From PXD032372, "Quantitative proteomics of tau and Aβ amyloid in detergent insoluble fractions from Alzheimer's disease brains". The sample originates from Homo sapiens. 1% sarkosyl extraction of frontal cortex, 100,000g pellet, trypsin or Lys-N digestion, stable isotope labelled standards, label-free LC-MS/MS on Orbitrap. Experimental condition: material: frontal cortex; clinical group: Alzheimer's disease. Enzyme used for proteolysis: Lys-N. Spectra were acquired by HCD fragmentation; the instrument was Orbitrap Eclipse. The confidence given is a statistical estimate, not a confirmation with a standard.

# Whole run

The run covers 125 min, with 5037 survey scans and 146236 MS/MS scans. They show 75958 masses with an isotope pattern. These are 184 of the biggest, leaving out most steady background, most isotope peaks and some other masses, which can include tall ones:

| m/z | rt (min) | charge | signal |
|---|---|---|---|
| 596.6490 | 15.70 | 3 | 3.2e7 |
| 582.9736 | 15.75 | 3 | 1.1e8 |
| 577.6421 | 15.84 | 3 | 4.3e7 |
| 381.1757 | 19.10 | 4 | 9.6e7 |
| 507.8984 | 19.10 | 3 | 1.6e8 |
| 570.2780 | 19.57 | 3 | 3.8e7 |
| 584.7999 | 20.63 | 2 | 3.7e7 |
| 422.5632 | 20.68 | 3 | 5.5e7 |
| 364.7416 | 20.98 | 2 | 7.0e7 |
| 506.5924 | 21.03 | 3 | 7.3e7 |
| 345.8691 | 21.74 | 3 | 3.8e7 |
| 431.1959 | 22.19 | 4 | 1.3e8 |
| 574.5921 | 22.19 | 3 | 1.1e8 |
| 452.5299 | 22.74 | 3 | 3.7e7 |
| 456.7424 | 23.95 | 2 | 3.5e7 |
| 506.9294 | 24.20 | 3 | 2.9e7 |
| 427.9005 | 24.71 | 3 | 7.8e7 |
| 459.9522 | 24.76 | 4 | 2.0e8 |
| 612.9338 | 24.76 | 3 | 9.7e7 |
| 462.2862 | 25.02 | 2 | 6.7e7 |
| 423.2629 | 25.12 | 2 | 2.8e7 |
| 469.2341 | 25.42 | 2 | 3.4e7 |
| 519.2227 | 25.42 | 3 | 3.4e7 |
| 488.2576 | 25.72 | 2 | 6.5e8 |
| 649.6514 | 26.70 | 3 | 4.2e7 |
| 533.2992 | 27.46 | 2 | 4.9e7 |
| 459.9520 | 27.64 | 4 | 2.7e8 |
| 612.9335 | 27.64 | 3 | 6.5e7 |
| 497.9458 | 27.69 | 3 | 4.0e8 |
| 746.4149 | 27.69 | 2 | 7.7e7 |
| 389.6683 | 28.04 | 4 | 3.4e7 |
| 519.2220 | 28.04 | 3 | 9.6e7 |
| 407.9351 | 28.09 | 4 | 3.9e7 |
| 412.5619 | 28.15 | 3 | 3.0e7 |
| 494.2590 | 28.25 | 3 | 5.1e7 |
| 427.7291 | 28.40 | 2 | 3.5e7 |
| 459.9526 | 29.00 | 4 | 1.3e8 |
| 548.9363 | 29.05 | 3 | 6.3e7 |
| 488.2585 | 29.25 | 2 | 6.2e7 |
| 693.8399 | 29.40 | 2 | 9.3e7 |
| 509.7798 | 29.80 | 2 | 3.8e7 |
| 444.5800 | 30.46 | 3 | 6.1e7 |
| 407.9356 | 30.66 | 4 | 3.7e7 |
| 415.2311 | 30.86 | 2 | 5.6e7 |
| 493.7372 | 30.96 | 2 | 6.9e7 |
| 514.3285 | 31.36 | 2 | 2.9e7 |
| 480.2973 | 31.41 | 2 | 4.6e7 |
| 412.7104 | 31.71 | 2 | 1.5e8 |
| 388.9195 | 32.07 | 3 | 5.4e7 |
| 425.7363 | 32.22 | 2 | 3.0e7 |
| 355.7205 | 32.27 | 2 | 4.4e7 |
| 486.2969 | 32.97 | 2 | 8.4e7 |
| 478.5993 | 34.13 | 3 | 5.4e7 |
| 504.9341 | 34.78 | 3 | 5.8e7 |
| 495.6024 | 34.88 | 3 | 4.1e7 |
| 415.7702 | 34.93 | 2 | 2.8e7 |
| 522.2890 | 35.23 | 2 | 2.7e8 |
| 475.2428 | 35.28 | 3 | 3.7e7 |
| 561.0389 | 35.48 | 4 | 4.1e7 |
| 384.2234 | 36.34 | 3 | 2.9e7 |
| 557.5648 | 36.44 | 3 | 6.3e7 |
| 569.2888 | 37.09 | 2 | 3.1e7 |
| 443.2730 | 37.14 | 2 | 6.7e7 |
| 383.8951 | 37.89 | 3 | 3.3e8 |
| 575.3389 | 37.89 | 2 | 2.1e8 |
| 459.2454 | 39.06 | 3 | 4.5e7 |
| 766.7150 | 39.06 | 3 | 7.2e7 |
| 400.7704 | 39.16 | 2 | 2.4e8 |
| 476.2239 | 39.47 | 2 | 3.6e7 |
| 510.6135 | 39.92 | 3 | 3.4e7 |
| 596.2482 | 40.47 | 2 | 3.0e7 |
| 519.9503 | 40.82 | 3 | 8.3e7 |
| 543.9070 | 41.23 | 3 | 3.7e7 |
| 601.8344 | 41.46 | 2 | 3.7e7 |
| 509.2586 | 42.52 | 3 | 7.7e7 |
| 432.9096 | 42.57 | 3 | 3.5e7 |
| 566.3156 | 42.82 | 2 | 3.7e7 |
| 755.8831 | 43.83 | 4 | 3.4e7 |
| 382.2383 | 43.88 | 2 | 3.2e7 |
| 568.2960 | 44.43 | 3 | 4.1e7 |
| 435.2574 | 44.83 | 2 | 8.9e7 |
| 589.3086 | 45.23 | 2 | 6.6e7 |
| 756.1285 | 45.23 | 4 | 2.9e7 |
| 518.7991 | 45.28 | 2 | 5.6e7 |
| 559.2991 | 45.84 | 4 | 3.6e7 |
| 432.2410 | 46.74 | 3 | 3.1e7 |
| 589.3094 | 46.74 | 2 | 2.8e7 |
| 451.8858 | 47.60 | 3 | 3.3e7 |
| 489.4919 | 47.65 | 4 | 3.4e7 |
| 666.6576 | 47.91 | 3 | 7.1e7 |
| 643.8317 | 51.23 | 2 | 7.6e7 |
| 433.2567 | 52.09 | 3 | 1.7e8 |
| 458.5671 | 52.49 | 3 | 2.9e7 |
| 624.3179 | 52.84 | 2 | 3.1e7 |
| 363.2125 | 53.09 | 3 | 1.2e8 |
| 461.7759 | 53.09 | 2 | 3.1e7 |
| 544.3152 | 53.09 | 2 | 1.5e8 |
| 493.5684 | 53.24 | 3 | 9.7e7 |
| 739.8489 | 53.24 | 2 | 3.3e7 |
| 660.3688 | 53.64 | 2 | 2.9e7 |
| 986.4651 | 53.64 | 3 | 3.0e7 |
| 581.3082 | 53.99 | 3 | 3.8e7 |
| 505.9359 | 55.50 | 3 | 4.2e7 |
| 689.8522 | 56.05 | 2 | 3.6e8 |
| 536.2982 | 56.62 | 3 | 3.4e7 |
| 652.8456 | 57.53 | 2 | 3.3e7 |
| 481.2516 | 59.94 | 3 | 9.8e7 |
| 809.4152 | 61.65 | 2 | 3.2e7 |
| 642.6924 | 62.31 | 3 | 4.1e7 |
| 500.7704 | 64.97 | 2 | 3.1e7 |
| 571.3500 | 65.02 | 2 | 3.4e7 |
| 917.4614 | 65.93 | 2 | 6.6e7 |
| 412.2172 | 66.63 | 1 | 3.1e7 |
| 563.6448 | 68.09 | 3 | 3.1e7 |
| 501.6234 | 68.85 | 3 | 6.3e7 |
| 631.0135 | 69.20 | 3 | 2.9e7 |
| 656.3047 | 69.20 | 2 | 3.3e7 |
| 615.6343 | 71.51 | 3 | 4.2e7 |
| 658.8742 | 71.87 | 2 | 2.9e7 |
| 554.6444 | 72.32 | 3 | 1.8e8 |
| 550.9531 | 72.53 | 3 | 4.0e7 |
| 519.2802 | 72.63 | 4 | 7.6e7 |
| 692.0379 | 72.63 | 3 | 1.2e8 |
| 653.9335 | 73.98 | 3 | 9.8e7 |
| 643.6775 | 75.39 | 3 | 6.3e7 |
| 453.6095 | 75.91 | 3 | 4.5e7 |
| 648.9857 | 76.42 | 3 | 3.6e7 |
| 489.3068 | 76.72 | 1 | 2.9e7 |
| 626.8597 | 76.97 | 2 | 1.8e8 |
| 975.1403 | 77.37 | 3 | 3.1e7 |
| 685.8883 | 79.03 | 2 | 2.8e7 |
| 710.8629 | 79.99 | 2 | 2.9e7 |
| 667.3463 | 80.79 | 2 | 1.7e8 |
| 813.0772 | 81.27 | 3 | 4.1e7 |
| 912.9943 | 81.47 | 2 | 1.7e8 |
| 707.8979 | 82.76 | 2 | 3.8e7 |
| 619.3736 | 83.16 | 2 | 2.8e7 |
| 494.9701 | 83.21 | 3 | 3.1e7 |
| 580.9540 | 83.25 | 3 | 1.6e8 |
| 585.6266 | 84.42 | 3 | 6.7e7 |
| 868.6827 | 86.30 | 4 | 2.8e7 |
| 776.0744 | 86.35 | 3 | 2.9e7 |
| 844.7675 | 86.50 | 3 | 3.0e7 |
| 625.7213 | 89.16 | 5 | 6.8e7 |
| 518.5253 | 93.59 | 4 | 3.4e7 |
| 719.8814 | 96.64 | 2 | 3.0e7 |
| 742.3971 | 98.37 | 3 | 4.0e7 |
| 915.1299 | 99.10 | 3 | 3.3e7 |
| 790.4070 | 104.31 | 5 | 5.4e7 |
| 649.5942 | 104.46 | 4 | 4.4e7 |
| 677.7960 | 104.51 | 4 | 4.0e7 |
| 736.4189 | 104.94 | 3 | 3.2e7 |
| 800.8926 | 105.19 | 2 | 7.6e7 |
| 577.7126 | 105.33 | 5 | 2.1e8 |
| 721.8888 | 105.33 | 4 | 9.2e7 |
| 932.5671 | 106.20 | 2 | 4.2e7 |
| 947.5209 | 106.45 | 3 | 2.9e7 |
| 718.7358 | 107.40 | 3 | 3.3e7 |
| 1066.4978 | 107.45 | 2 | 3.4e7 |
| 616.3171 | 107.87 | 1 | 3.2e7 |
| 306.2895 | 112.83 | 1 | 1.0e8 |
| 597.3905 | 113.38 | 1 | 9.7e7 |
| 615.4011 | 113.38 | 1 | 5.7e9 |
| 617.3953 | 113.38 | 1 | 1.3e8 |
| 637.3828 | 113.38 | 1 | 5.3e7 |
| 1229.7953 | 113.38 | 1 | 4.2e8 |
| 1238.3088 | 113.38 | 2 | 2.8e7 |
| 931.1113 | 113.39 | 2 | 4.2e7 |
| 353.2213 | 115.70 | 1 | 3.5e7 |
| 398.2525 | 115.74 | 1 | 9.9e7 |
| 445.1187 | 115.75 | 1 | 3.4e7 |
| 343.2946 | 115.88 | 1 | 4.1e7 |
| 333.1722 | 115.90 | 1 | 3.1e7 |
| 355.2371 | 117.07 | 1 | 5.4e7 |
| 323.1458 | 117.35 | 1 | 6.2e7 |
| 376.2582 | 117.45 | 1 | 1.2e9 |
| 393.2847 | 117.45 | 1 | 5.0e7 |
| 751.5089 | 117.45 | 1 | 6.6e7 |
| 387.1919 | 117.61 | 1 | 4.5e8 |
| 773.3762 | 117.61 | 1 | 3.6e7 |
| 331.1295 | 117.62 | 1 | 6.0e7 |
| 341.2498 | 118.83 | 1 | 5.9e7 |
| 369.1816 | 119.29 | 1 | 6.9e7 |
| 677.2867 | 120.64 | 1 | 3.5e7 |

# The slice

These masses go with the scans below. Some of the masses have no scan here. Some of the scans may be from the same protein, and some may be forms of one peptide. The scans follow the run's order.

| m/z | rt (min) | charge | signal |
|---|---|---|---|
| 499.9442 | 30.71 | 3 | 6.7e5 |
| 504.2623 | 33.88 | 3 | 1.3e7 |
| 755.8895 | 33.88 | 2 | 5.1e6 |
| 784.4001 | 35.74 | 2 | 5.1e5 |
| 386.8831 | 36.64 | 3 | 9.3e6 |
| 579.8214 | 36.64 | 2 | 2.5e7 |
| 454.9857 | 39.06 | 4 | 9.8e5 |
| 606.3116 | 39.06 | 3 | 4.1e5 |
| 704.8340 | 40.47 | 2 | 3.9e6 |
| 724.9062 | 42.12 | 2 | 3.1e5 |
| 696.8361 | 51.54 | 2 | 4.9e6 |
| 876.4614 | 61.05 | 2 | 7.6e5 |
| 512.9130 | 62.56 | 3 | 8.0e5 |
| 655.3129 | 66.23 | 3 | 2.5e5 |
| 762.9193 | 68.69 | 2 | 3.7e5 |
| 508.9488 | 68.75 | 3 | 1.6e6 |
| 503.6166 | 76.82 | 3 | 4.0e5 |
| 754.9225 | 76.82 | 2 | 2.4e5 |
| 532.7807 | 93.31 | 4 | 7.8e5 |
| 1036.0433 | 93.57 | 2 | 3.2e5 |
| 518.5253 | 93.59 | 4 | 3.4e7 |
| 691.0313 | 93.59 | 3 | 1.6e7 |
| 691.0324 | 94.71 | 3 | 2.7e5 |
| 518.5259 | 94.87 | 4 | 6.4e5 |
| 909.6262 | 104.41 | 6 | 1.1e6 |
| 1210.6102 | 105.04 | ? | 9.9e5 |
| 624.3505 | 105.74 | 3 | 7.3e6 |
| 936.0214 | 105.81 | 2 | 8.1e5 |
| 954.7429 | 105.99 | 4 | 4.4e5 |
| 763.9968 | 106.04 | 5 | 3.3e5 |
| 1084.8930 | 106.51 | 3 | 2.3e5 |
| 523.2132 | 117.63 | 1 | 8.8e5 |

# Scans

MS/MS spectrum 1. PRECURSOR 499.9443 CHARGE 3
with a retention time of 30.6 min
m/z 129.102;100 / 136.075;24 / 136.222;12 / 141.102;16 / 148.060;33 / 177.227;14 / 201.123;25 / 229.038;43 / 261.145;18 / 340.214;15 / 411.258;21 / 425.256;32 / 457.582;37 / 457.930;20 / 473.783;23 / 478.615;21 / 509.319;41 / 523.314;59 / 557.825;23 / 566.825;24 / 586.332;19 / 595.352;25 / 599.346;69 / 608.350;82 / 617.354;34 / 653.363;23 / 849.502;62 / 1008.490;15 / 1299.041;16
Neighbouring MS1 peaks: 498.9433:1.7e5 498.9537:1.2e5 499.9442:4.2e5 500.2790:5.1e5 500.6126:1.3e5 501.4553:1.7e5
Hits:
1) KNLSRIHPVSTM[Oxidation]V	fairly high
Marked peaks: y2-CH4SO at 201.123, b7²⁺ at 425.256, b8²⁺ at 473.783, b9²⁺ at 523.314, b10-H2O²⁺ at 557.825, b10²⁺ at 566.825, b11-H2O²⁺ at 608.350, b11²⁺ at 617.354, b7 at 849.502

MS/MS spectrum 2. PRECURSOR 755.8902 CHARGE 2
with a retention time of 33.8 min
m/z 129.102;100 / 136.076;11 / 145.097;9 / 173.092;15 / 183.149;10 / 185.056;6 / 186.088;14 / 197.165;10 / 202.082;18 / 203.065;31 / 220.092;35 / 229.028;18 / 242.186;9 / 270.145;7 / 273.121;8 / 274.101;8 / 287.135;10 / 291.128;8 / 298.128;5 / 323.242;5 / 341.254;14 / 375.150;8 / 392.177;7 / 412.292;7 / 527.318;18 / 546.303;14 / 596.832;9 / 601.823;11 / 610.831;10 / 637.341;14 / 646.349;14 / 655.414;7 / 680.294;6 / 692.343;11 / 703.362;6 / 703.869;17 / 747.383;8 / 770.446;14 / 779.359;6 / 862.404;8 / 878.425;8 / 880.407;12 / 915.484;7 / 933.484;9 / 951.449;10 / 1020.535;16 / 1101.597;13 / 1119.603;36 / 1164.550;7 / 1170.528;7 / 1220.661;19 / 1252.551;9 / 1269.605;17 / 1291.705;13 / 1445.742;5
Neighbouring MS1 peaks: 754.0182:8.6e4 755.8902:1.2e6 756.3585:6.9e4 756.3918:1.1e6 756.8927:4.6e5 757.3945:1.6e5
Hits:
1) KIVADKDYSVTANS	high
Marked peaks: Imm-Y at 136.076, internal TA-CO at 145.097, internal TA at 173.092, internal AN at 186.088, y2-H2O at 202.082, y2-NH3 at 203.065, y2 at 220.092, b2 at 242.186, y3-H2O at 273.121, y3-NH3 at 274.101, internal TAN at 287.135, y3 at 291.128, b3-H2O at 323.242, b3 at 341.254, y4-NH3 at 375.150, y4 at 392.177, b4 at 412.292, b5 at 527.318, b11-H2O²⁺ at 601.823, b11²⁺ at 610.831, b12-H2O²⁺ at 637.341, b12²⁺ at 646.349, b6 at 655.414, b13²⁺ at 703.362, precursor-NH3²⁺ at 747.383, b7 at 770.446, b8-H2O at 915.484, b9 at 1020.535, b10-H2O at 1101.597, b10 at 1119.603, y11 at 1170.528, b11 at 1220.661, y12 at 1269.605

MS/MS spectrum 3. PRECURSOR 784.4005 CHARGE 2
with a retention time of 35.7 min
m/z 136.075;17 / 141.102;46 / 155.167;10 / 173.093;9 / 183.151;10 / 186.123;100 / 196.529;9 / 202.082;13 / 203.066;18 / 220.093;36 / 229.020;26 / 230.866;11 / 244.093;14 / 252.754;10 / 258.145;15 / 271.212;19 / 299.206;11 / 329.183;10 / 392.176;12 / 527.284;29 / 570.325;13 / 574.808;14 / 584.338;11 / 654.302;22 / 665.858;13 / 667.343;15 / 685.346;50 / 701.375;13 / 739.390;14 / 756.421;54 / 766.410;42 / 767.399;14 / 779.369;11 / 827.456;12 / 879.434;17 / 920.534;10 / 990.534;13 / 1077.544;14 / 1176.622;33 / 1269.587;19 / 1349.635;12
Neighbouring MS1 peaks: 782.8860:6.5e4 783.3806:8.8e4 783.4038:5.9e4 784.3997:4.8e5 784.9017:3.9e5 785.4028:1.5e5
Relative to scan 2, this peptide measures about 57.02 Da heavier. Recurring here: that scan's y2, y4 and y12. Shifted by that mass: scan 2's b2 to 299.206, b5 to 584.338, b7 to 827.456, b9 to 1077.544, b10 to 1176.622.
Hits:
1) K[Carbamidomethyl]IVADKDYSVTANS	low
2) [Carbamidomethyl]-KIVADKDYSVTANS	very low
The doubt is over which residue is modified.
Marked peaks (top candidate): Imm-Y at 136.075, y2-H2O at 202.082, y2-NH3 at 203.066, y2 at 220.093, a2 at 271.212, b2 at 299.206, y4 at 392.176, b5 at 584.338, b12-H2O²⁺ at 665.858, b7 at 827.456, b8 at 990.534, b9 at 1077.544, b10 at 1176.622, y12 at 1269.587

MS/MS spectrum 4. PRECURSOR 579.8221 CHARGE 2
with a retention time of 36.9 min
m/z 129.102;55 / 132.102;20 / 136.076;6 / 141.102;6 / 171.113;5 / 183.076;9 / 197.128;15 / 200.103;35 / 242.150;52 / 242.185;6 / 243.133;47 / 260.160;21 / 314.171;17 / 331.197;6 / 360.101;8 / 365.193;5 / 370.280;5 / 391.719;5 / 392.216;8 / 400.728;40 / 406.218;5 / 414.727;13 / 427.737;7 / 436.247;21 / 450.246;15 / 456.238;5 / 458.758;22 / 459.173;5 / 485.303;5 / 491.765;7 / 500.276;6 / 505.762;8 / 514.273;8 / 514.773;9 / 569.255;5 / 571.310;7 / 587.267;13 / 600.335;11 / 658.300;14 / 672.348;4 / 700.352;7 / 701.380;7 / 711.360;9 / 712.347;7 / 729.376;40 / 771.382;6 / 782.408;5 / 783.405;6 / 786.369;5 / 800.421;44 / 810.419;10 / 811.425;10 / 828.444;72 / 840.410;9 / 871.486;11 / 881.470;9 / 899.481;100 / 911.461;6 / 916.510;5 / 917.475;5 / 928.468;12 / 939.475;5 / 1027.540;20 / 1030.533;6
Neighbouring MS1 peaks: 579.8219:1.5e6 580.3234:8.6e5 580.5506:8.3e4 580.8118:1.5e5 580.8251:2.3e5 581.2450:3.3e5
Hits:
1) KLKDDEVAQL	high
Marked peaks: y1 at 132.102, internal VA at 171.113, internal AQ at 200.103, y2-H2O at 242.150, b2 at 242.185, y2-NH3 at 243.133, y2 at 260.160, y3-NH3 at 314.171, y3 at 331.197, internal DDE at 360.101, b6²⁺ at 365.193, b3 at 370.280, b7²⁺ at 414.727, b8²⁺ at 450.246, internal DDEV at 459.173, b4 at 485.303, b9-NH3²⁺ at 505.762, b9²⁺ at 514.273, b9²⁺+i at 514.773, precursor-NH3²⁺ at 571.310, b5 at 600.335, a6 at 701.380, b6-H2O at 711.360, b6-NH3 at 712.347, b6 at 729.376, b7-NH3 at 811.425, b7 at 828.444, a8 at 871.486, b8-H2O at 881.470, b8 at 899.481, b9 at 1027.540, y9 at 1030.533

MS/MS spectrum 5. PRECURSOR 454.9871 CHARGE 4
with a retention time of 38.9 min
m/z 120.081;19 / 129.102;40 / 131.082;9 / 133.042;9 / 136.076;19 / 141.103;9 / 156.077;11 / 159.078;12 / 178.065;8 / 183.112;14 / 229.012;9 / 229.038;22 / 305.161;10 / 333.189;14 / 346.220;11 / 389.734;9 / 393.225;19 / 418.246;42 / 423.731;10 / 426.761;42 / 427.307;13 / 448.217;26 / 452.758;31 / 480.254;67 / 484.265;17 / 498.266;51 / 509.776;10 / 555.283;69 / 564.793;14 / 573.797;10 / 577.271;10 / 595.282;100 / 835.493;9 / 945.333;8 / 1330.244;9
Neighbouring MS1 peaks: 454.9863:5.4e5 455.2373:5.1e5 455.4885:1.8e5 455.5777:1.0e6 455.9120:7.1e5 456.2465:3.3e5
Hits:
1) KHRVIGSGC[Carbamidomethyl]NLDSARF	high
Marked peaks: Imm-F at 120.081, internal SA-CO at 131.082, Imm-C(cam) at 133.042, internal SA at 159.078, y2-NH3 at 305.161, b6²⁺ at 346.220, b7²⁺ at 389.734, y3 at 393.225, b8²⁺ at 418.246, y4 at 480.254, b9²⁺ at 498.266, b10²⁺ at 555.283, y5-H2O at 577.271, y5 at 595.282, b8 at 835.493

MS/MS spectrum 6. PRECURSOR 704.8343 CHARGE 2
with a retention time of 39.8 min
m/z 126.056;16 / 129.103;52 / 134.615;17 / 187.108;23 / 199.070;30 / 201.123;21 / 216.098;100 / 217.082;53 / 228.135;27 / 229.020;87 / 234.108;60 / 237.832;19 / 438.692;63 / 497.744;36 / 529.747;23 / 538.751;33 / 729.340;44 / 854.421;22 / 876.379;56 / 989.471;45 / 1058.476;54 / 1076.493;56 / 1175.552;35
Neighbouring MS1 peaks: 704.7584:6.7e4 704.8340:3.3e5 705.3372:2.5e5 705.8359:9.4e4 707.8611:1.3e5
Hits:
1) KEVDEQM[Oxidation]LSVQS	fairly high
Marked peaks: internal SV at 187.108, internal LS at 201.123, y2-H2O at 216.098, y2-NH3 at 217.082, internal VQ at 228.135, y2 at 234.108, b7²⁺ at 438.692, b9-H2O²⁺ at 529.747, b9²⁺ at 538.751, b6 at 729.340, b7 at 876.379, b8 at 989.471, b9-H2O at 1058.476, b9 at 1076.493, b10 at 1175.552

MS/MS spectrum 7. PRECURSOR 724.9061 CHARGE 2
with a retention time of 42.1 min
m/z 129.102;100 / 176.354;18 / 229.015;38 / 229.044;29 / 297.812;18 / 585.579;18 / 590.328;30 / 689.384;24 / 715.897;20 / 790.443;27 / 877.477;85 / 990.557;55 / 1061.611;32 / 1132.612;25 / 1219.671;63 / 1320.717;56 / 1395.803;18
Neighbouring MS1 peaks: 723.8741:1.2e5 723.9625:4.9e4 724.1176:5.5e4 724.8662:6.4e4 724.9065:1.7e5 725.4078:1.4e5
Hits:
1) KTSAALSTVGSAISR	high
Marked peaks: y6 at 590.328, y7 at 689.384, precursor-H2O²⁺ at 715.897, y8 at 790.443, y9 at 877.477, y10 at 990.557, y11 at 1061.611, y13 at 1219.671, y14 at 1320.717

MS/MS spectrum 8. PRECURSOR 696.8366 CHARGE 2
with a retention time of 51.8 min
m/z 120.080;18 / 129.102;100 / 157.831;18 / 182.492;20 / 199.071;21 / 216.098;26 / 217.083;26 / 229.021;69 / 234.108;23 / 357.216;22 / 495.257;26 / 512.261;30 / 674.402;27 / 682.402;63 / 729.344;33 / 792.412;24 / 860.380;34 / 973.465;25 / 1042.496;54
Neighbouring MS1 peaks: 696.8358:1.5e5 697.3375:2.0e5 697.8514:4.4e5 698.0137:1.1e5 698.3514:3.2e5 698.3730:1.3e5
Relative to scan 6, the neutral mass is about 16.00 Da lighter. Recurring here: scan 6's b6 and y2. Moved by the same mass: scan 6's b7 to 860.380, b8 to 973.465.
Hits:
1) KEVDEQMLSVQS	fairly high
Marked peaks: y2-H2O at 216.098, y2-NH3 at 217.083, y2 at 234.108, b3 at 357.216, b6 at 729.344, b7 at 860.380, b8 at 973.465, b9-H2O at 1042.496

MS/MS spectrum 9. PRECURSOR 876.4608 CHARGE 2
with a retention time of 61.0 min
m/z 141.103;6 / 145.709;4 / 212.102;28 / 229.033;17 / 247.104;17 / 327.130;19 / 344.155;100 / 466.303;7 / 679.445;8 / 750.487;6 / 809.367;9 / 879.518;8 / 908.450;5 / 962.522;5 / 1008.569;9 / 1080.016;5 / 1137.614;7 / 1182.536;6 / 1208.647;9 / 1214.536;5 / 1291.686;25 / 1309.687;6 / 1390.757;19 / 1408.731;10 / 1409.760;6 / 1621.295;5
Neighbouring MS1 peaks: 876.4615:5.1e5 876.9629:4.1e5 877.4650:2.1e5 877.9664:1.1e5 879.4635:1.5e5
Hits:
1) [Carbamidomethyl]-KLIAPVAEEEATVPNN	very low
2) K[Carbamidomethyl]LIAPVAEEEATVPNN	very low
The doubt is over which residue is modified.
Marked peaks (top candidate): internal PN at 212.102, y2 at 247.104, y3-NH3 at 327.130, y3 at 344.155, b4-NH3 at 466.303, b6 at 679.445, b7 at 750.487, b8 at 879.518, b9 at 1008.569, b10 at 1137.614, b11 at 1208.647, b12-H2O at 1291.686, b12 at 1309.687, b13-H2O at 1390.757

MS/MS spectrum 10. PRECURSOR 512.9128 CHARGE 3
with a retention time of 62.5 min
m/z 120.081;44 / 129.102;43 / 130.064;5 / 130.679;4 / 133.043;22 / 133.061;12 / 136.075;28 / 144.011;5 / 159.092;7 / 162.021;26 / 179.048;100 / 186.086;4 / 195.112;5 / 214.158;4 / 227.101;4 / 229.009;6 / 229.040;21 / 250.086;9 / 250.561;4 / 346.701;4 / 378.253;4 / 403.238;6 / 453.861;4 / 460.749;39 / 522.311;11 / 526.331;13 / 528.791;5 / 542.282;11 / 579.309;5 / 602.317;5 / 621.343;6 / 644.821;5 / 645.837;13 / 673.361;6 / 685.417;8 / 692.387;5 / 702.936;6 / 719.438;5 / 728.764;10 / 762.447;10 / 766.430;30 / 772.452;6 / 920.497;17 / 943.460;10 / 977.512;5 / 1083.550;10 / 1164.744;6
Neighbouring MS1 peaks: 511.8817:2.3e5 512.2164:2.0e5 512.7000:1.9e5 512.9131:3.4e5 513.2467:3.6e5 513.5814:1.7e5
Hits:
1) KGHQLQLDYFGAC[Carbamidomethyl]	high
Marked peaks: Imm-F at 120.081, Imm-C(cam) at 133.043, Imm-Y at 136.075, y1 at 179.048, y2 at 250.086, b6²⁺ at 346.701, b7²⁺ at 403.238, b8²⁺ at 460.749, b9²⁺ at 542.282, b6 at 692.387, b8 at 920.497, b9 at 1083.550

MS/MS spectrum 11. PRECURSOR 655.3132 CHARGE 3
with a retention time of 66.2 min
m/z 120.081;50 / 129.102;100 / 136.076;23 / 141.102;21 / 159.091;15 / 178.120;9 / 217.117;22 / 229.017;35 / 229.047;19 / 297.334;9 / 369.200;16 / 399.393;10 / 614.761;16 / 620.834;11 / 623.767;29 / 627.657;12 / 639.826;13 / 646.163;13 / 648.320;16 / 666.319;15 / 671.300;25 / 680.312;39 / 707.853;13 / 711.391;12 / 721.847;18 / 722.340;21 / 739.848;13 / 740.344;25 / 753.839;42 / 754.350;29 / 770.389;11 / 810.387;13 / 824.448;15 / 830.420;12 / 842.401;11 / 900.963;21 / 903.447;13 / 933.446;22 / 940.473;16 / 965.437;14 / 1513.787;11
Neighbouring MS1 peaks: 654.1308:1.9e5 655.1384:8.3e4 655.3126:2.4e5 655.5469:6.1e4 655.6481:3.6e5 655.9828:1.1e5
Hits:
1) KGEM[Oxidation]M[Oxidation]DLQHGSLFLQTP	fairly high
Marked peaks: Imm-F at 120.081, y2 at 217.117, b11-H2O²⁺ at 614.761, y11²⁺ at 620.834, b11²⁺ at 623.767, b12-H2O²⁺ at 671.300, b12²⁺ at 680.312, b13²⁺ at 753.839, b14²⁺ at 810.387

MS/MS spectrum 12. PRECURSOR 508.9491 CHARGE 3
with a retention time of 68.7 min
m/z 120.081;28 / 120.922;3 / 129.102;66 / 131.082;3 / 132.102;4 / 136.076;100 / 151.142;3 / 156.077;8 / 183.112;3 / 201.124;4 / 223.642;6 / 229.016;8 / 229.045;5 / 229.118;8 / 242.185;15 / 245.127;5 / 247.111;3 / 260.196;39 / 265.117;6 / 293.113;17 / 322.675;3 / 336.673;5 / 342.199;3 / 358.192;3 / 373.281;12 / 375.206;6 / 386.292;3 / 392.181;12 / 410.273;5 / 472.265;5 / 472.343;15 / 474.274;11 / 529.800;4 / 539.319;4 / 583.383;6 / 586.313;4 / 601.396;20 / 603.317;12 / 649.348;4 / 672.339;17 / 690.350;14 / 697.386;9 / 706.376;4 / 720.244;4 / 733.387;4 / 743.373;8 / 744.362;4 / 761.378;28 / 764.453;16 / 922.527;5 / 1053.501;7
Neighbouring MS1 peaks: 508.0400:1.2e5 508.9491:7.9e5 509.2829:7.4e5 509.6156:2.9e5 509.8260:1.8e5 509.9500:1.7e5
Hits:
1) KM[Oxidation]VVESAYEVIKL	high
Marked peaks: y1 at 132.102, Imm-Y at 136.076, internal VE-CO at 201.124, internal VE at 229.118, y2-H2O at 242.185, internal M[Oxidation]V at 247.111, y2 at 260.196, internal YE-CO at 265.117, internal YE at 293.113, b6-H2O²⁺ at 336.673, y3 at 373.281, b3 at 375.206, internal YEV at 392.181, b4-CH4SO at 410.273, y4 at 472.343, b4 at 474.274, b5-CH4SO at 539.319, y5-H2O at 583.383, y5 at 601.396, b5 at 603.317, b6-H2O at 672.339, b6 at 690.350, b7-CH4SO at 697.386, a7 at 733.387, b7-H2O at 743.373, b7-NH3 at 744.362, b7 at 761.378, y6 at 764.453, y8 at 922.527, b9 at 1053.501

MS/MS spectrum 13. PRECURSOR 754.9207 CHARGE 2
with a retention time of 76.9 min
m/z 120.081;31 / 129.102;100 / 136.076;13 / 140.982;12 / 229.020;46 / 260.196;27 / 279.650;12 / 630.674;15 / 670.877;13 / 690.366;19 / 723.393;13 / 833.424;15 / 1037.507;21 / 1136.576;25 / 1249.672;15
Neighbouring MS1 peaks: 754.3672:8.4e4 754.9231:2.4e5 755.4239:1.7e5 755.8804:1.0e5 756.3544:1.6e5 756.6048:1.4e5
Hits:
1) KMVVESAYEVIKL	fairly high
Marked peaks: Imm-Y at 136.076, y2 at 260.196, b9 at 1037.507, b10 at 1136.576, b11 at 1249.672

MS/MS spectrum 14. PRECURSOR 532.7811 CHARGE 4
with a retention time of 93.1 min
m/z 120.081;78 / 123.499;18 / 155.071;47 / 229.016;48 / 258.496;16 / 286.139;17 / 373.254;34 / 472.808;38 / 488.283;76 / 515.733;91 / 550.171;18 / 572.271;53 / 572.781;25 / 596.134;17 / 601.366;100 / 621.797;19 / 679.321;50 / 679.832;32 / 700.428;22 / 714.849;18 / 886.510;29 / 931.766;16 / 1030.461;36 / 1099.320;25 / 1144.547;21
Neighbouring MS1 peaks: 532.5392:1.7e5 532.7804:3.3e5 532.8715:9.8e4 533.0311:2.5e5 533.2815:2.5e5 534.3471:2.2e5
Hits:
1) KGH[Carbamidomethyl]YTEGAELVDAVLDVVR	very low
2) K[Carbamidomethyl]GHYTEGAELVDAVLDVVR	very low
3) KGHYTEGAE[Carbamidomethyl]LVDAVLDVVR	very low
4) KGHYTE[Carbamidomethyl]GAELVDAVLDVVR	very low
The doubt is over which residue is modified.
Marked peaks (top candidate): internal VDA at 286.139, y3 at 373.254, y4 at 488.283, b9²⁺ at 515.733, b10²⁺ at 572.271, y5 at 601.366, b11²⁺ at 621.797, b12²⁺ at 679.321, y6 at 700.428, b13²⁺ at 714.849, y8 at 886.510, b9 at 1030.461

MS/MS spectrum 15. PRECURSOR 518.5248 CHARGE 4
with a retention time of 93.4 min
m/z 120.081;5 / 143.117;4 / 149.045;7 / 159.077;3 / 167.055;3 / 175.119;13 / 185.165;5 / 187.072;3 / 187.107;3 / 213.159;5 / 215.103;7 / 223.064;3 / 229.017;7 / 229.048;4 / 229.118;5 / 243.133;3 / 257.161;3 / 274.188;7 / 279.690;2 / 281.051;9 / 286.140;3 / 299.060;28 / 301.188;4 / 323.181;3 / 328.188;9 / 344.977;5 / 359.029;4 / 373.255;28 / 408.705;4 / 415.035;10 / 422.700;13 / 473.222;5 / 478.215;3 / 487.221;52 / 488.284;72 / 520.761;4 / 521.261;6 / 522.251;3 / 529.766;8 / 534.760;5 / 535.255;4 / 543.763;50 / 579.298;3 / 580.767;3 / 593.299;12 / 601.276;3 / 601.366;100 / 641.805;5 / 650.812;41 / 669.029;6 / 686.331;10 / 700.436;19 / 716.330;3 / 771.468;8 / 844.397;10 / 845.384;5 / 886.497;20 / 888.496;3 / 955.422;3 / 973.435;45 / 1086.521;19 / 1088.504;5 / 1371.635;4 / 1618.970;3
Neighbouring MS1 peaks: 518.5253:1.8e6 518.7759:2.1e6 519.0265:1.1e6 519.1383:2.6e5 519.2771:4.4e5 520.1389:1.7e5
Hits:
1) KGHYTEGAELVDAVLDVVR	high
Marked peaks: internal EG-CO at 159.077, y1 at 175.119, internal LV-CO at 185.165, internal EG at 187.072, internal VD-CO at 187.107, internal LV at 213.159, internal VD at 215.103, internal LD at 229.118, internal EL at 243.133, y2-NH3 at 257.161, y2 at 274.188, internal VDA at 286.140, y5²⁺ at 301.188, b3 at 323.181, internal LVD at 328.188, y3 at 373.255, b8²⁺ at 422.700, b9-H2O²⁺ at 478.215, b9²⁺ at 487.221, y4 at 488.284, b10-H2O²⁺ at 534.760, b10-NH3²⁺ at 535.255, b10²⁺ at 543.763, b11²⁺ at 593.299, y5 at 601.366, b12-H2O²⁺ at 641.805, b12²⁺ at 650.812, b13²⁺ at 686.331, y6 at 700.436, b6 at 716.330, y7 at 771.468, b8 at 844.397, y8 at 886.497, b9-H2O at 955.422, b9 at 973.435, b10 at 1086.521, b13 at 1371.635

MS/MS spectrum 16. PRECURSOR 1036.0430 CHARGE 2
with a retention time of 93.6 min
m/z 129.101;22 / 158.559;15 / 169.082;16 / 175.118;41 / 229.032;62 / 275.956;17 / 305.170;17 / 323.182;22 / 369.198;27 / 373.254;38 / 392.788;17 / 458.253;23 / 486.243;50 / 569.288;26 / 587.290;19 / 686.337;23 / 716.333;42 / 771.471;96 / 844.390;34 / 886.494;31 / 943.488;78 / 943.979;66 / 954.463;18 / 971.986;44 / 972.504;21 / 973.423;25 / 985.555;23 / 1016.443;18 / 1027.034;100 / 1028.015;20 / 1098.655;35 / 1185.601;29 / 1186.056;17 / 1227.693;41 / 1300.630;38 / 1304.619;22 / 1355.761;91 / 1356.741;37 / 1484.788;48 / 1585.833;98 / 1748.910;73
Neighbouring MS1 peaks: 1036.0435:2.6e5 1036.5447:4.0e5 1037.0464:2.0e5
The same neutral mass as scan 15, in a different charge state and at about the same time. Recurring here: scan 15's b6, b8, b9, b13²⁺, y1, y3, y7 and y8.
Hits:
1) KGHYTEGAELVDAVLDVVR	high
Marked peaks: y1 at 175.118, b3-H2O at 305.170, b3 at 323.182, y3 at 373.254, a4 at 458.253, b4 at 486.243, b5-H2O at 569.288, b5 at 587.290, b13²⁺ at 686.337, b6 at 716.333, y7 at 771.471, b8 at 844.390, y8 at 886.494, y17²⁺ at 943.488, y18²⁺ at 971.986, b9 at 973.423, y9 at 985.555, precursor-H2O²⁺ at 1027.034, y10 at 1098.655, b11 at 1185.601, y11 at 1227.693, b12 at 1300.630, y13 at 1355.761, y14 at 1484.788, y15 at 1585.833, y16 at 1748.910

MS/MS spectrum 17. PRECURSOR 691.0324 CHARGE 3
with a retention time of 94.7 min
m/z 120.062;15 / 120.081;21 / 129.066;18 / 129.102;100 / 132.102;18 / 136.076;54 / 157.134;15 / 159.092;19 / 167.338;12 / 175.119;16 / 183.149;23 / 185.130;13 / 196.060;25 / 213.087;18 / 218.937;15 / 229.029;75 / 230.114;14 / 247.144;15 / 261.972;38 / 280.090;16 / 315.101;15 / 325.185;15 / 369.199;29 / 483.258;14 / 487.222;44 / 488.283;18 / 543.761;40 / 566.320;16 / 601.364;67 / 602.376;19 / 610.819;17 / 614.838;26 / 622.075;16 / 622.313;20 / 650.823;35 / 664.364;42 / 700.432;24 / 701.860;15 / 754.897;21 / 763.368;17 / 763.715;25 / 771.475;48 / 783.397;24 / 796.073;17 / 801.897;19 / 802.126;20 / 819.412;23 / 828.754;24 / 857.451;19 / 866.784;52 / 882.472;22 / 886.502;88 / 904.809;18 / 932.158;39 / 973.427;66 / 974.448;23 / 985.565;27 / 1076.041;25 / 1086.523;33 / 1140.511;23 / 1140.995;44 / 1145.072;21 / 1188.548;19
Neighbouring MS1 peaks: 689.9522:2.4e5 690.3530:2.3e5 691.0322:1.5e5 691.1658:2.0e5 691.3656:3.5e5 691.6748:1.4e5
The same neutral mass as scan 16, in a different charge state. Recurring here: that scan's b9, y1, y7, y8 and y9.
Hits:
1) KGHYTEGAELVDAVLDVVR	fairly high
Marked peaks: Imm-Y at 136.076, y1 at 175.119, b9²⁺ at 487.222, y4 at 488.283, b10²⁺ at 543.761, y5 at 601.364, b12²⁺ at 650.823, y6 at 700.432, y7 at 771.475, b15-H2O²⁺ at 783.397, y8 at 886.502, b9 at 973.427, y9 at 985.565, b10 at 1086.523

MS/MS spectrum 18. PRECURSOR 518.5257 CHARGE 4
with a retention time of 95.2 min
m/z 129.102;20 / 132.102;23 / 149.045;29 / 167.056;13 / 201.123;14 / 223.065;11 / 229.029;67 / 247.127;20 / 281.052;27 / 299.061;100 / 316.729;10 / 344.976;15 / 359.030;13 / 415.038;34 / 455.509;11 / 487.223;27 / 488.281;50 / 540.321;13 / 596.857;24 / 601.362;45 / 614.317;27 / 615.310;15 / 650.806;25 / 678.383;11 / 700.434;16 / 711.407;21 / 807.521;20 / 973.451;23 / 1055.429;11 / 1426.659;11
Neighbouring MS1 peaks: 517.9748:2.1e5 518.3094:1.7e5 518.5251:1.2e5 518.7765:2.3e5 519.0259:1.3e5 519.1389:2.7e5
Same neutral mass as scan 17, at another charge. Shared peaks include that scan's b9²⁺, y4, y5 and y6.
Hits:
1) KGHYTEGAELVDAVLDVVR	fairly high
Marked peaks: b9²⁺ at 487.223, y4 at 488.281, y5 at 601.362, b12²⁺ at 650.806, y13²⁺ at 678.383, y6 at 700.434, b9 at 973.451

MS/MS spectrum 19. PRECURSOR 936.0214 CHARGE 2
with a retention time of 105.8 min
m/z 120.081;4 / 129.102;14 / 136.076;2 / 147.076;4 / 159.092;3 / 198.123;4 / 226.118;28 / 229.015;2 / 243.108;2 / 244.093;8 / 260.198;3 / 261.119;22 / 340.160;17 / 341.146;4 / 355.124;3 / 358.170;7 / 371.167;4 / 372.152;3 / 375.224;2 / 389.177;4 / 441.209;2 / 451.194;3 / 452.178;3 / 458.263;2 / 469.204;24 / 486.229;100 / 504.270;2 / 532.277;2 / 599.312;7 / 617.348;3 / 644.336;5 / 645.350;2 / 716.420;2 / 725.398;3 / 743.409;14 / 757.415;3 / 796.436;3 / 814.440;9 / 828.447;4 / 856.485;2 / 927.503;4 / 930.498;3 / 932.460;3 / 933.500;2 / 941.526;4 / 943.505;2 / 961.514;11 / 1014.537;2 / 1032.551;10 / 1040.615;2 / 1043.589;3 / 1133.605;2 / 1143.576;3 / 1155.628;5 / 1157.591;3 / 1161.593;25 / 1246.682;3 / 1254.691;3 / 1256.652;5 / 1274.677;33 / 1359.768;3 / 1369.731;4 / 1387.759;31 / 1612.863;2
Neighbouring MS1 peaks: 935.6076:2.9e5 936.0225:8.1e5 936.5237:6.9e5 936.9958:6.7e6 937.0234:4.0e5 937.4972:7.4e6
Hits:
1) KSLADELALVDVLEDKL	fairly high
Marked peaks: b2-H2O at 198.123, y2 at 260.198, y3 at 375.224, y4 at 504.270, y5 at 617.348, b6 at 644.336, y6 at 716.420, b7 at 757.415, b8 at 828.447, precursor-NH3²⁺ at 927.503, y8 at 930.498, b9 at 941.526, b10 at 1040.615, y9 at 1043.589, b11 at 1155.628, b12 at 1254.691

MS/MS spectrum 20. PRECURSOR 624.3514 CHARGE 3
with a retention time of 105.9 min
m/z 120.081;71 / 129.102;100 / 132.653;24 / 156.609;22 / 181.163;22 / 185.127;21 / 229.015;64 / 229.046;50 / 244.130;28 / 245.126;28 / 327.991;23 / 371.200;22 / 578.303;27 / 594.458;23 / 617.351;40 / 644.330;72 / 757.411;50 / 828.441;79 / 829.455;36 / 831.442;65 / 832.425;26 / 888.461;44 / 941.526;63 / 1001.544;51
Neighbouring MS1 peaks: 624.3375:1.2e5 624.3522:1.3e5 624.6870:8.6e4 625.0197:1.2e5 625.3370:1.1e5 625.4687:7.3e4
Same neutral mass as scan 19, in a different charge state and at about the same time. Shared peaks include scan 19's b6, b7, b8, b9 and y5.
Hits:
1) KSLADELALVDVLEDKL	fairly high
Marked peaks: y5 at 617.351, b6 at 644.330, b7 at 757.411, b8 at 828.441, y7 at 831.442, b9 at 941.526

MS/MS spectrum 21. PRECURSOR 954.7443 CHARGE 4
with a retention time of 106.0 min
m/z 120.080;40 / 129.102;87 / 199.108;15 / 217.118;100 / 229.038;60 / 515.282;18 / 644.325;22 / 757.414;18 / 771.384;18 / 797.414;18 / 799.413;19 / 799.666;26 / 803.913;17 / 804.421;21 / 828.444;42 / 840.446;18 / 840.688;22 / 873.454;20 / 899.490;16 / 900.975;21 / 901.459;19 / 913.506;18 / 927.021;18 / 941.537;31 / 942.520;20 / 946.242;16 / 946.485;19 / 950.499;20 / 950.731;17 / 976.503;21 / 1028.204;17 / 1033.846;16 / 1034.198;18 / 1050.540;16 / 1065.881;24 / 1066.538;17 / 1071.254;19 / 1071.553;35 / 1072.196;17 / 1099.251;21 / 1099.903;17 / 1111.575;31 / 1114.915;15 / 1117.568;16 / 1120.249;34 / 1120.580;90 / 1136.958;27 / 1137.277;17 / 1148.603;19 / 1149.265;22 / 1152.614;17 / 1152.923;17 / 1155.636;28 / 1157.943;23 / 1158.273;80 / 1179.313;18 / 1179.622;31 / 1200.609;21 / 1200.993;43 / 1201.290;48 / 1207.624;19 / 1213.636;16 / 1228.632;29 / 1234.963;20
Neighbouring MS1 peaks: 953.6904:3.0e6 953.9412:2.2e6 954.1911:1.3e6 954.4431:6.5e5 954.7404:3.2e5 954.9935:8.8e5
Compared with scan 20, the neutral mass is about 1944.92 Da heavier. Shared peaks include that scan's b6, b7, b8 and b9.
Hits:
1) KSLADELALVDVLEDKLKGEM[Oxidation]M[Oxidation]DLQHGSLFLQTP	fairly high
Marked peaks: Imm-F at 120.080, b2-NH3 at 199.108, y2 at 217.118, b5 at 515.282, b6 at 644.325, b7 at 757.414, b15-H2O²⁺ at 797.414, b8 at 828.444, b17²⁺ at 927.021, b9 at 941.537, precursor-NH3⁴⁺ at 950.499, b30³⁺ at 1120.249, b30³⁺+i at 1120.580, b21-H2O²⁺ at 1148.603, b11 at 1155.636, b31³⁺ at 1157.943, b31³⁺+i at 1158.273, b32³⁺ at 1200.609

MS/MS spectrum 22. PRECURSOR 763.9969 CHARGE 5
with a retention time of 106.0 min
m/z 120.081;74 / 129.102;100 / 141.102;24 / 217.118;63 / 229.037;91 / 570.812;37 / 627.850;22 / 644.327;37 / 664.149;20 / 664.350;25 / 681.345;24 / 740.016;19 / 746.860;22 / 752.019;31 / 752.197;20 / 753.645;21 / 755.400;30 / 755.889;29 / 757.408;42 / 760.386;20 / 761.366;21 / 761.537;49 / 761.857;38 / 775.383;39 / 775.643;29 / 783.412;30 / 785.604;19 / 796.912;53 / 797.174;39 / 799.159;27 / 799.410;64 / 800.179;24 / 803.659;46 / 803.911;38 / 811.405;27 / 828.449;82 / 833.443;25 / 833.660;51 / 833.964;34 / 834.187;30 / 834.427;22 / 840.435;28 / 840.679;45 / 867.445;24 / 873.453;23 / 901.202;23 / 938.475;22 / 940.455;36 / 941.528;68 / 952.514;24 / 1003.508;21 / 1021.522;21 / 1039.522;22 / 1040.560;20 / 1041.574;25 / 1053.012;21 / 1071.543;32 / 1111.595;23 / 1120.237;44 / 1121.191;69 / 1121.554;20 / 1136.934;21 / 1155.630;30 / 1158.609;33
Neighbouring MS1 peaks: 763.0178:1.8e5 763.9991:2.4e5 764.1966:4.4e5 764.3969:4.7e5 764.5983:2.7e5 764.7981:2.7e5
Same neutral mass as scan 21, at another charge and at about the same time. Recurring here: scan 21's b6, b7, b8, b9, b11, b30³⁺ and y2.
Hits:
1) KSLADELALVDVLEDKLKGEM[Oxidation]M[Oxidation]DLQHGSLFLQTP	low
Marked peaks: Imm-F at 120.081, y2 at 217.118, b12²⁺ at 627.850, b6 at 644.327, b7 at 757.408, precursor-H2O⁵⁺ at 760.386, b8 at 828.449, b9 at 941.528, b30³⁺ at 1120.237, b11 at 1155.630

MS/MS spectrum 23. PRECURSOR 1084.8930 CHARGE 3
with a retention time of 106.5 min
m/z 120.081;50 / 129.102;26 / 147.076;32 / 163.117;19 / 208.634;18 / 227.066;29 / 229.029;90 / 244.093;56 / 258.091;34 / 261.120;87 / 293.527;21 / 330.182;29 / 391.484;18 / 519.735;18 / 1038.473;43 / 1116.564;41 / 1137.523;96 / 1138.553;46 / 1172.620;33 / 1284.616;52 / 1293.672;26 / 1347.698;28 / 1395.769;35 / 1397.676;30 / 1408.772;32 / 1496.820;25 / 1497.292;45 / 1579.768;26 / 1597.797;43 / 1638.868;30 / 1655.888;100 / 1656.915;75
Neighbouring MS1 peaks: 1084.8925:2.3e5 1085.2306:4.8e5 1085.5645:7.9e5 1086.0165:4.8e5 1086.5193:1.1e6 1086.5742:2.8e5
Hits:
1) KGM[Oxidation]YGIENEVFLSLPC[Carbamidomethyl]ILNARGLTSVINQ	fairly high
Marked peaks: Imm-F at 120.081, y1 at 147.076, y2-NH3 at 244.093, internal PC[Carbamidomethyl] at 258.091, y2 at 261.120, b9²⁺ at 519.735, b10 at 1137.523, b12 at 1397.676, b14-H2O at 1579.768, b14 at 1597.797, y15-NH3 at 1638.868, y15 at 1655.888

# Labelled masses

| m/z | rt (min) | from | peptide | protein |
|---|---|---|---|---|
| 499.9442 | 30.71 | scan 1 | KNLSRIHPVSTM[Oxidation]V | LDHB |
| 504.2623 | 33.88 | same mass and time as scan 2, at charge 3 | KIVADKDYSVTANS | LDHB |
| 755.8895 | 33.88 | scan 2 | KIVADKDYSVTANS | LDHB |
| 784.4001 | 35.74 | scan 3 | K[Carbamidomethyl]IVADKDYSVTANS (site uncertain) | LDHB |
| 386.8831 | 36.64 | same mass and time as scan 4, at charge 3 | KLKDDEVAQL | LDHB |
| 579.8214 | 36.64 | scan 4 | KLKDDEVAQL | LDHB |
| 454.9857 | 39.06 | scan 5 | KHRVIGSGC[Carbamidomethyl]NLDSARF | LDHB |
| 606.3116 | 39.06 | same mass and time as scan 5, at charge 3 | KHRVIGSGC[Carbamidomethyl]NLDSARF | LDHB |
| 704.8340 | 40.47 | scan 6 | KEVDEQM[Oxidation]LSVQS | TUBB4A |
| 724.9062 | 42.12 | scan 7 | KTSAALSTVGSAISR | TPD52L2 |
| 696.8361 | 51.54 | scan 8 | KEVDEQMLSVQS | TUBB4A |
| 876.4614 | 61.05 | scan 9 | [Carbamidomethyl]-KLIAPVAEEEATVPNN (only a guess) | LDHB, if the peptide is right |
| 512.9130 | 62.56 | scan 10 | KGHQLQLDYFGAC[Carbamidomethyl] | SPARCL1 |
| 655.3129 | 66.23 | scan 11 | KGEM[Oxidation]M[Oxidation]DLQHGSLFLQTP | LDHB |
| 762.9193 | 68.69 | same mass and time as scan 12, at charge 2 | KM[Oxidation]VVESAYEVIKL | LDHB |
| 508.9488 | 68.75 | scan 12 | KM[Oxidation]VVESAYEVIKL | LDHB |
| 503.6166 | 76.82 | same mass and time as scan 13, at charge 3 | KMVVESAYEVIKL | LDHB |
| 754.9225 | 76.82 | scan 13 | KMVVESAYEVIKL | LDHB |
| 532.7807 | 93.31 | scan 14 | KGH[Carbamidomethyl]YTEGAELVDAVLDVVR (only a guess) | TUBB4A (or a close relative), if the peptide is right |
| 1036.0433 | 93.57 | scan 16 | KGHYTEGAELVDAVLDVVR | TUBB4A (or a close relative) |
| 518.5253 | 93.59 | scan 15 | KGHYTEGAELVDAVLDVVR | TUBB4A (or a close relative) |
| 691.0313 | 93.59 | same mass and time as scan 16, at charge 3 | KGHYTEGAELVDAVLDVVR | TUBB4A (or a close relative) |
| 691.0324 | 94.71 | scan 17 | KGHYTEGAELVDAVLDVVR | TUBB4A (or a close relative) |
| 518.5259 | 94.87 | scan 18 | KGHYTEGAELVDAVLDVVR | TUBB4A (or a close relative) |
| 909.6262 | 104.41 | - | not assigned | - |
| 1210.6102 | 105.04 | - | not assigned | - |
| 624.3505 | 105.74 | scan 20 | KSLADELALVDVLEDKL | LDHB |
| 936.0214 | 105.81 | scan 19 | KSLADELALVDVLEDKL | LDHB |
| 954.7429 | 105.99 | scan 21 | KSLADELALVDVLEDKLKGEM[Oxidation]M[Oxidation]DLQHGSLFLQTP | LDHB |
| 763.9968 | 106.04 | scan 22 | KSLADELALVDVLEDKLKGEM[Oxidation]M[Oxidation]DLQHGSLFLQTP (uncertain) | LDHB, if the peptide is right |
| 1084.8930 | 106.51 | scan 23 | KGM[Oxidation]YGIENEVFLSLPC[Carbamidomethyl]ILNARGLTSVINQ | LDHB |
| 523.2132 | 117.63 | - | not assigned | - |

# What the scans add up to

- Scans 1, 2, 3, 4, 5, 11, 12, 13, 19, 20, 21 and 23: 9 peptides of L-lactate dehydrogenase B chain (LDHB, P07195). These scans cover residues 43-90, 156-171, 233-245 and 266-317 of its 334 residues. Scans 9 and 22 may belong here too.
- Scans 6, 8, 15, 16, 17 and 18: 2 peptides of Tubulin beta-4A chain (TUBB4A, P04350). These scans cover residues 103-121 and 324-335 of its 444 residues. 1 of the peptides could also come from a close relative. Scan 14 may belong here too.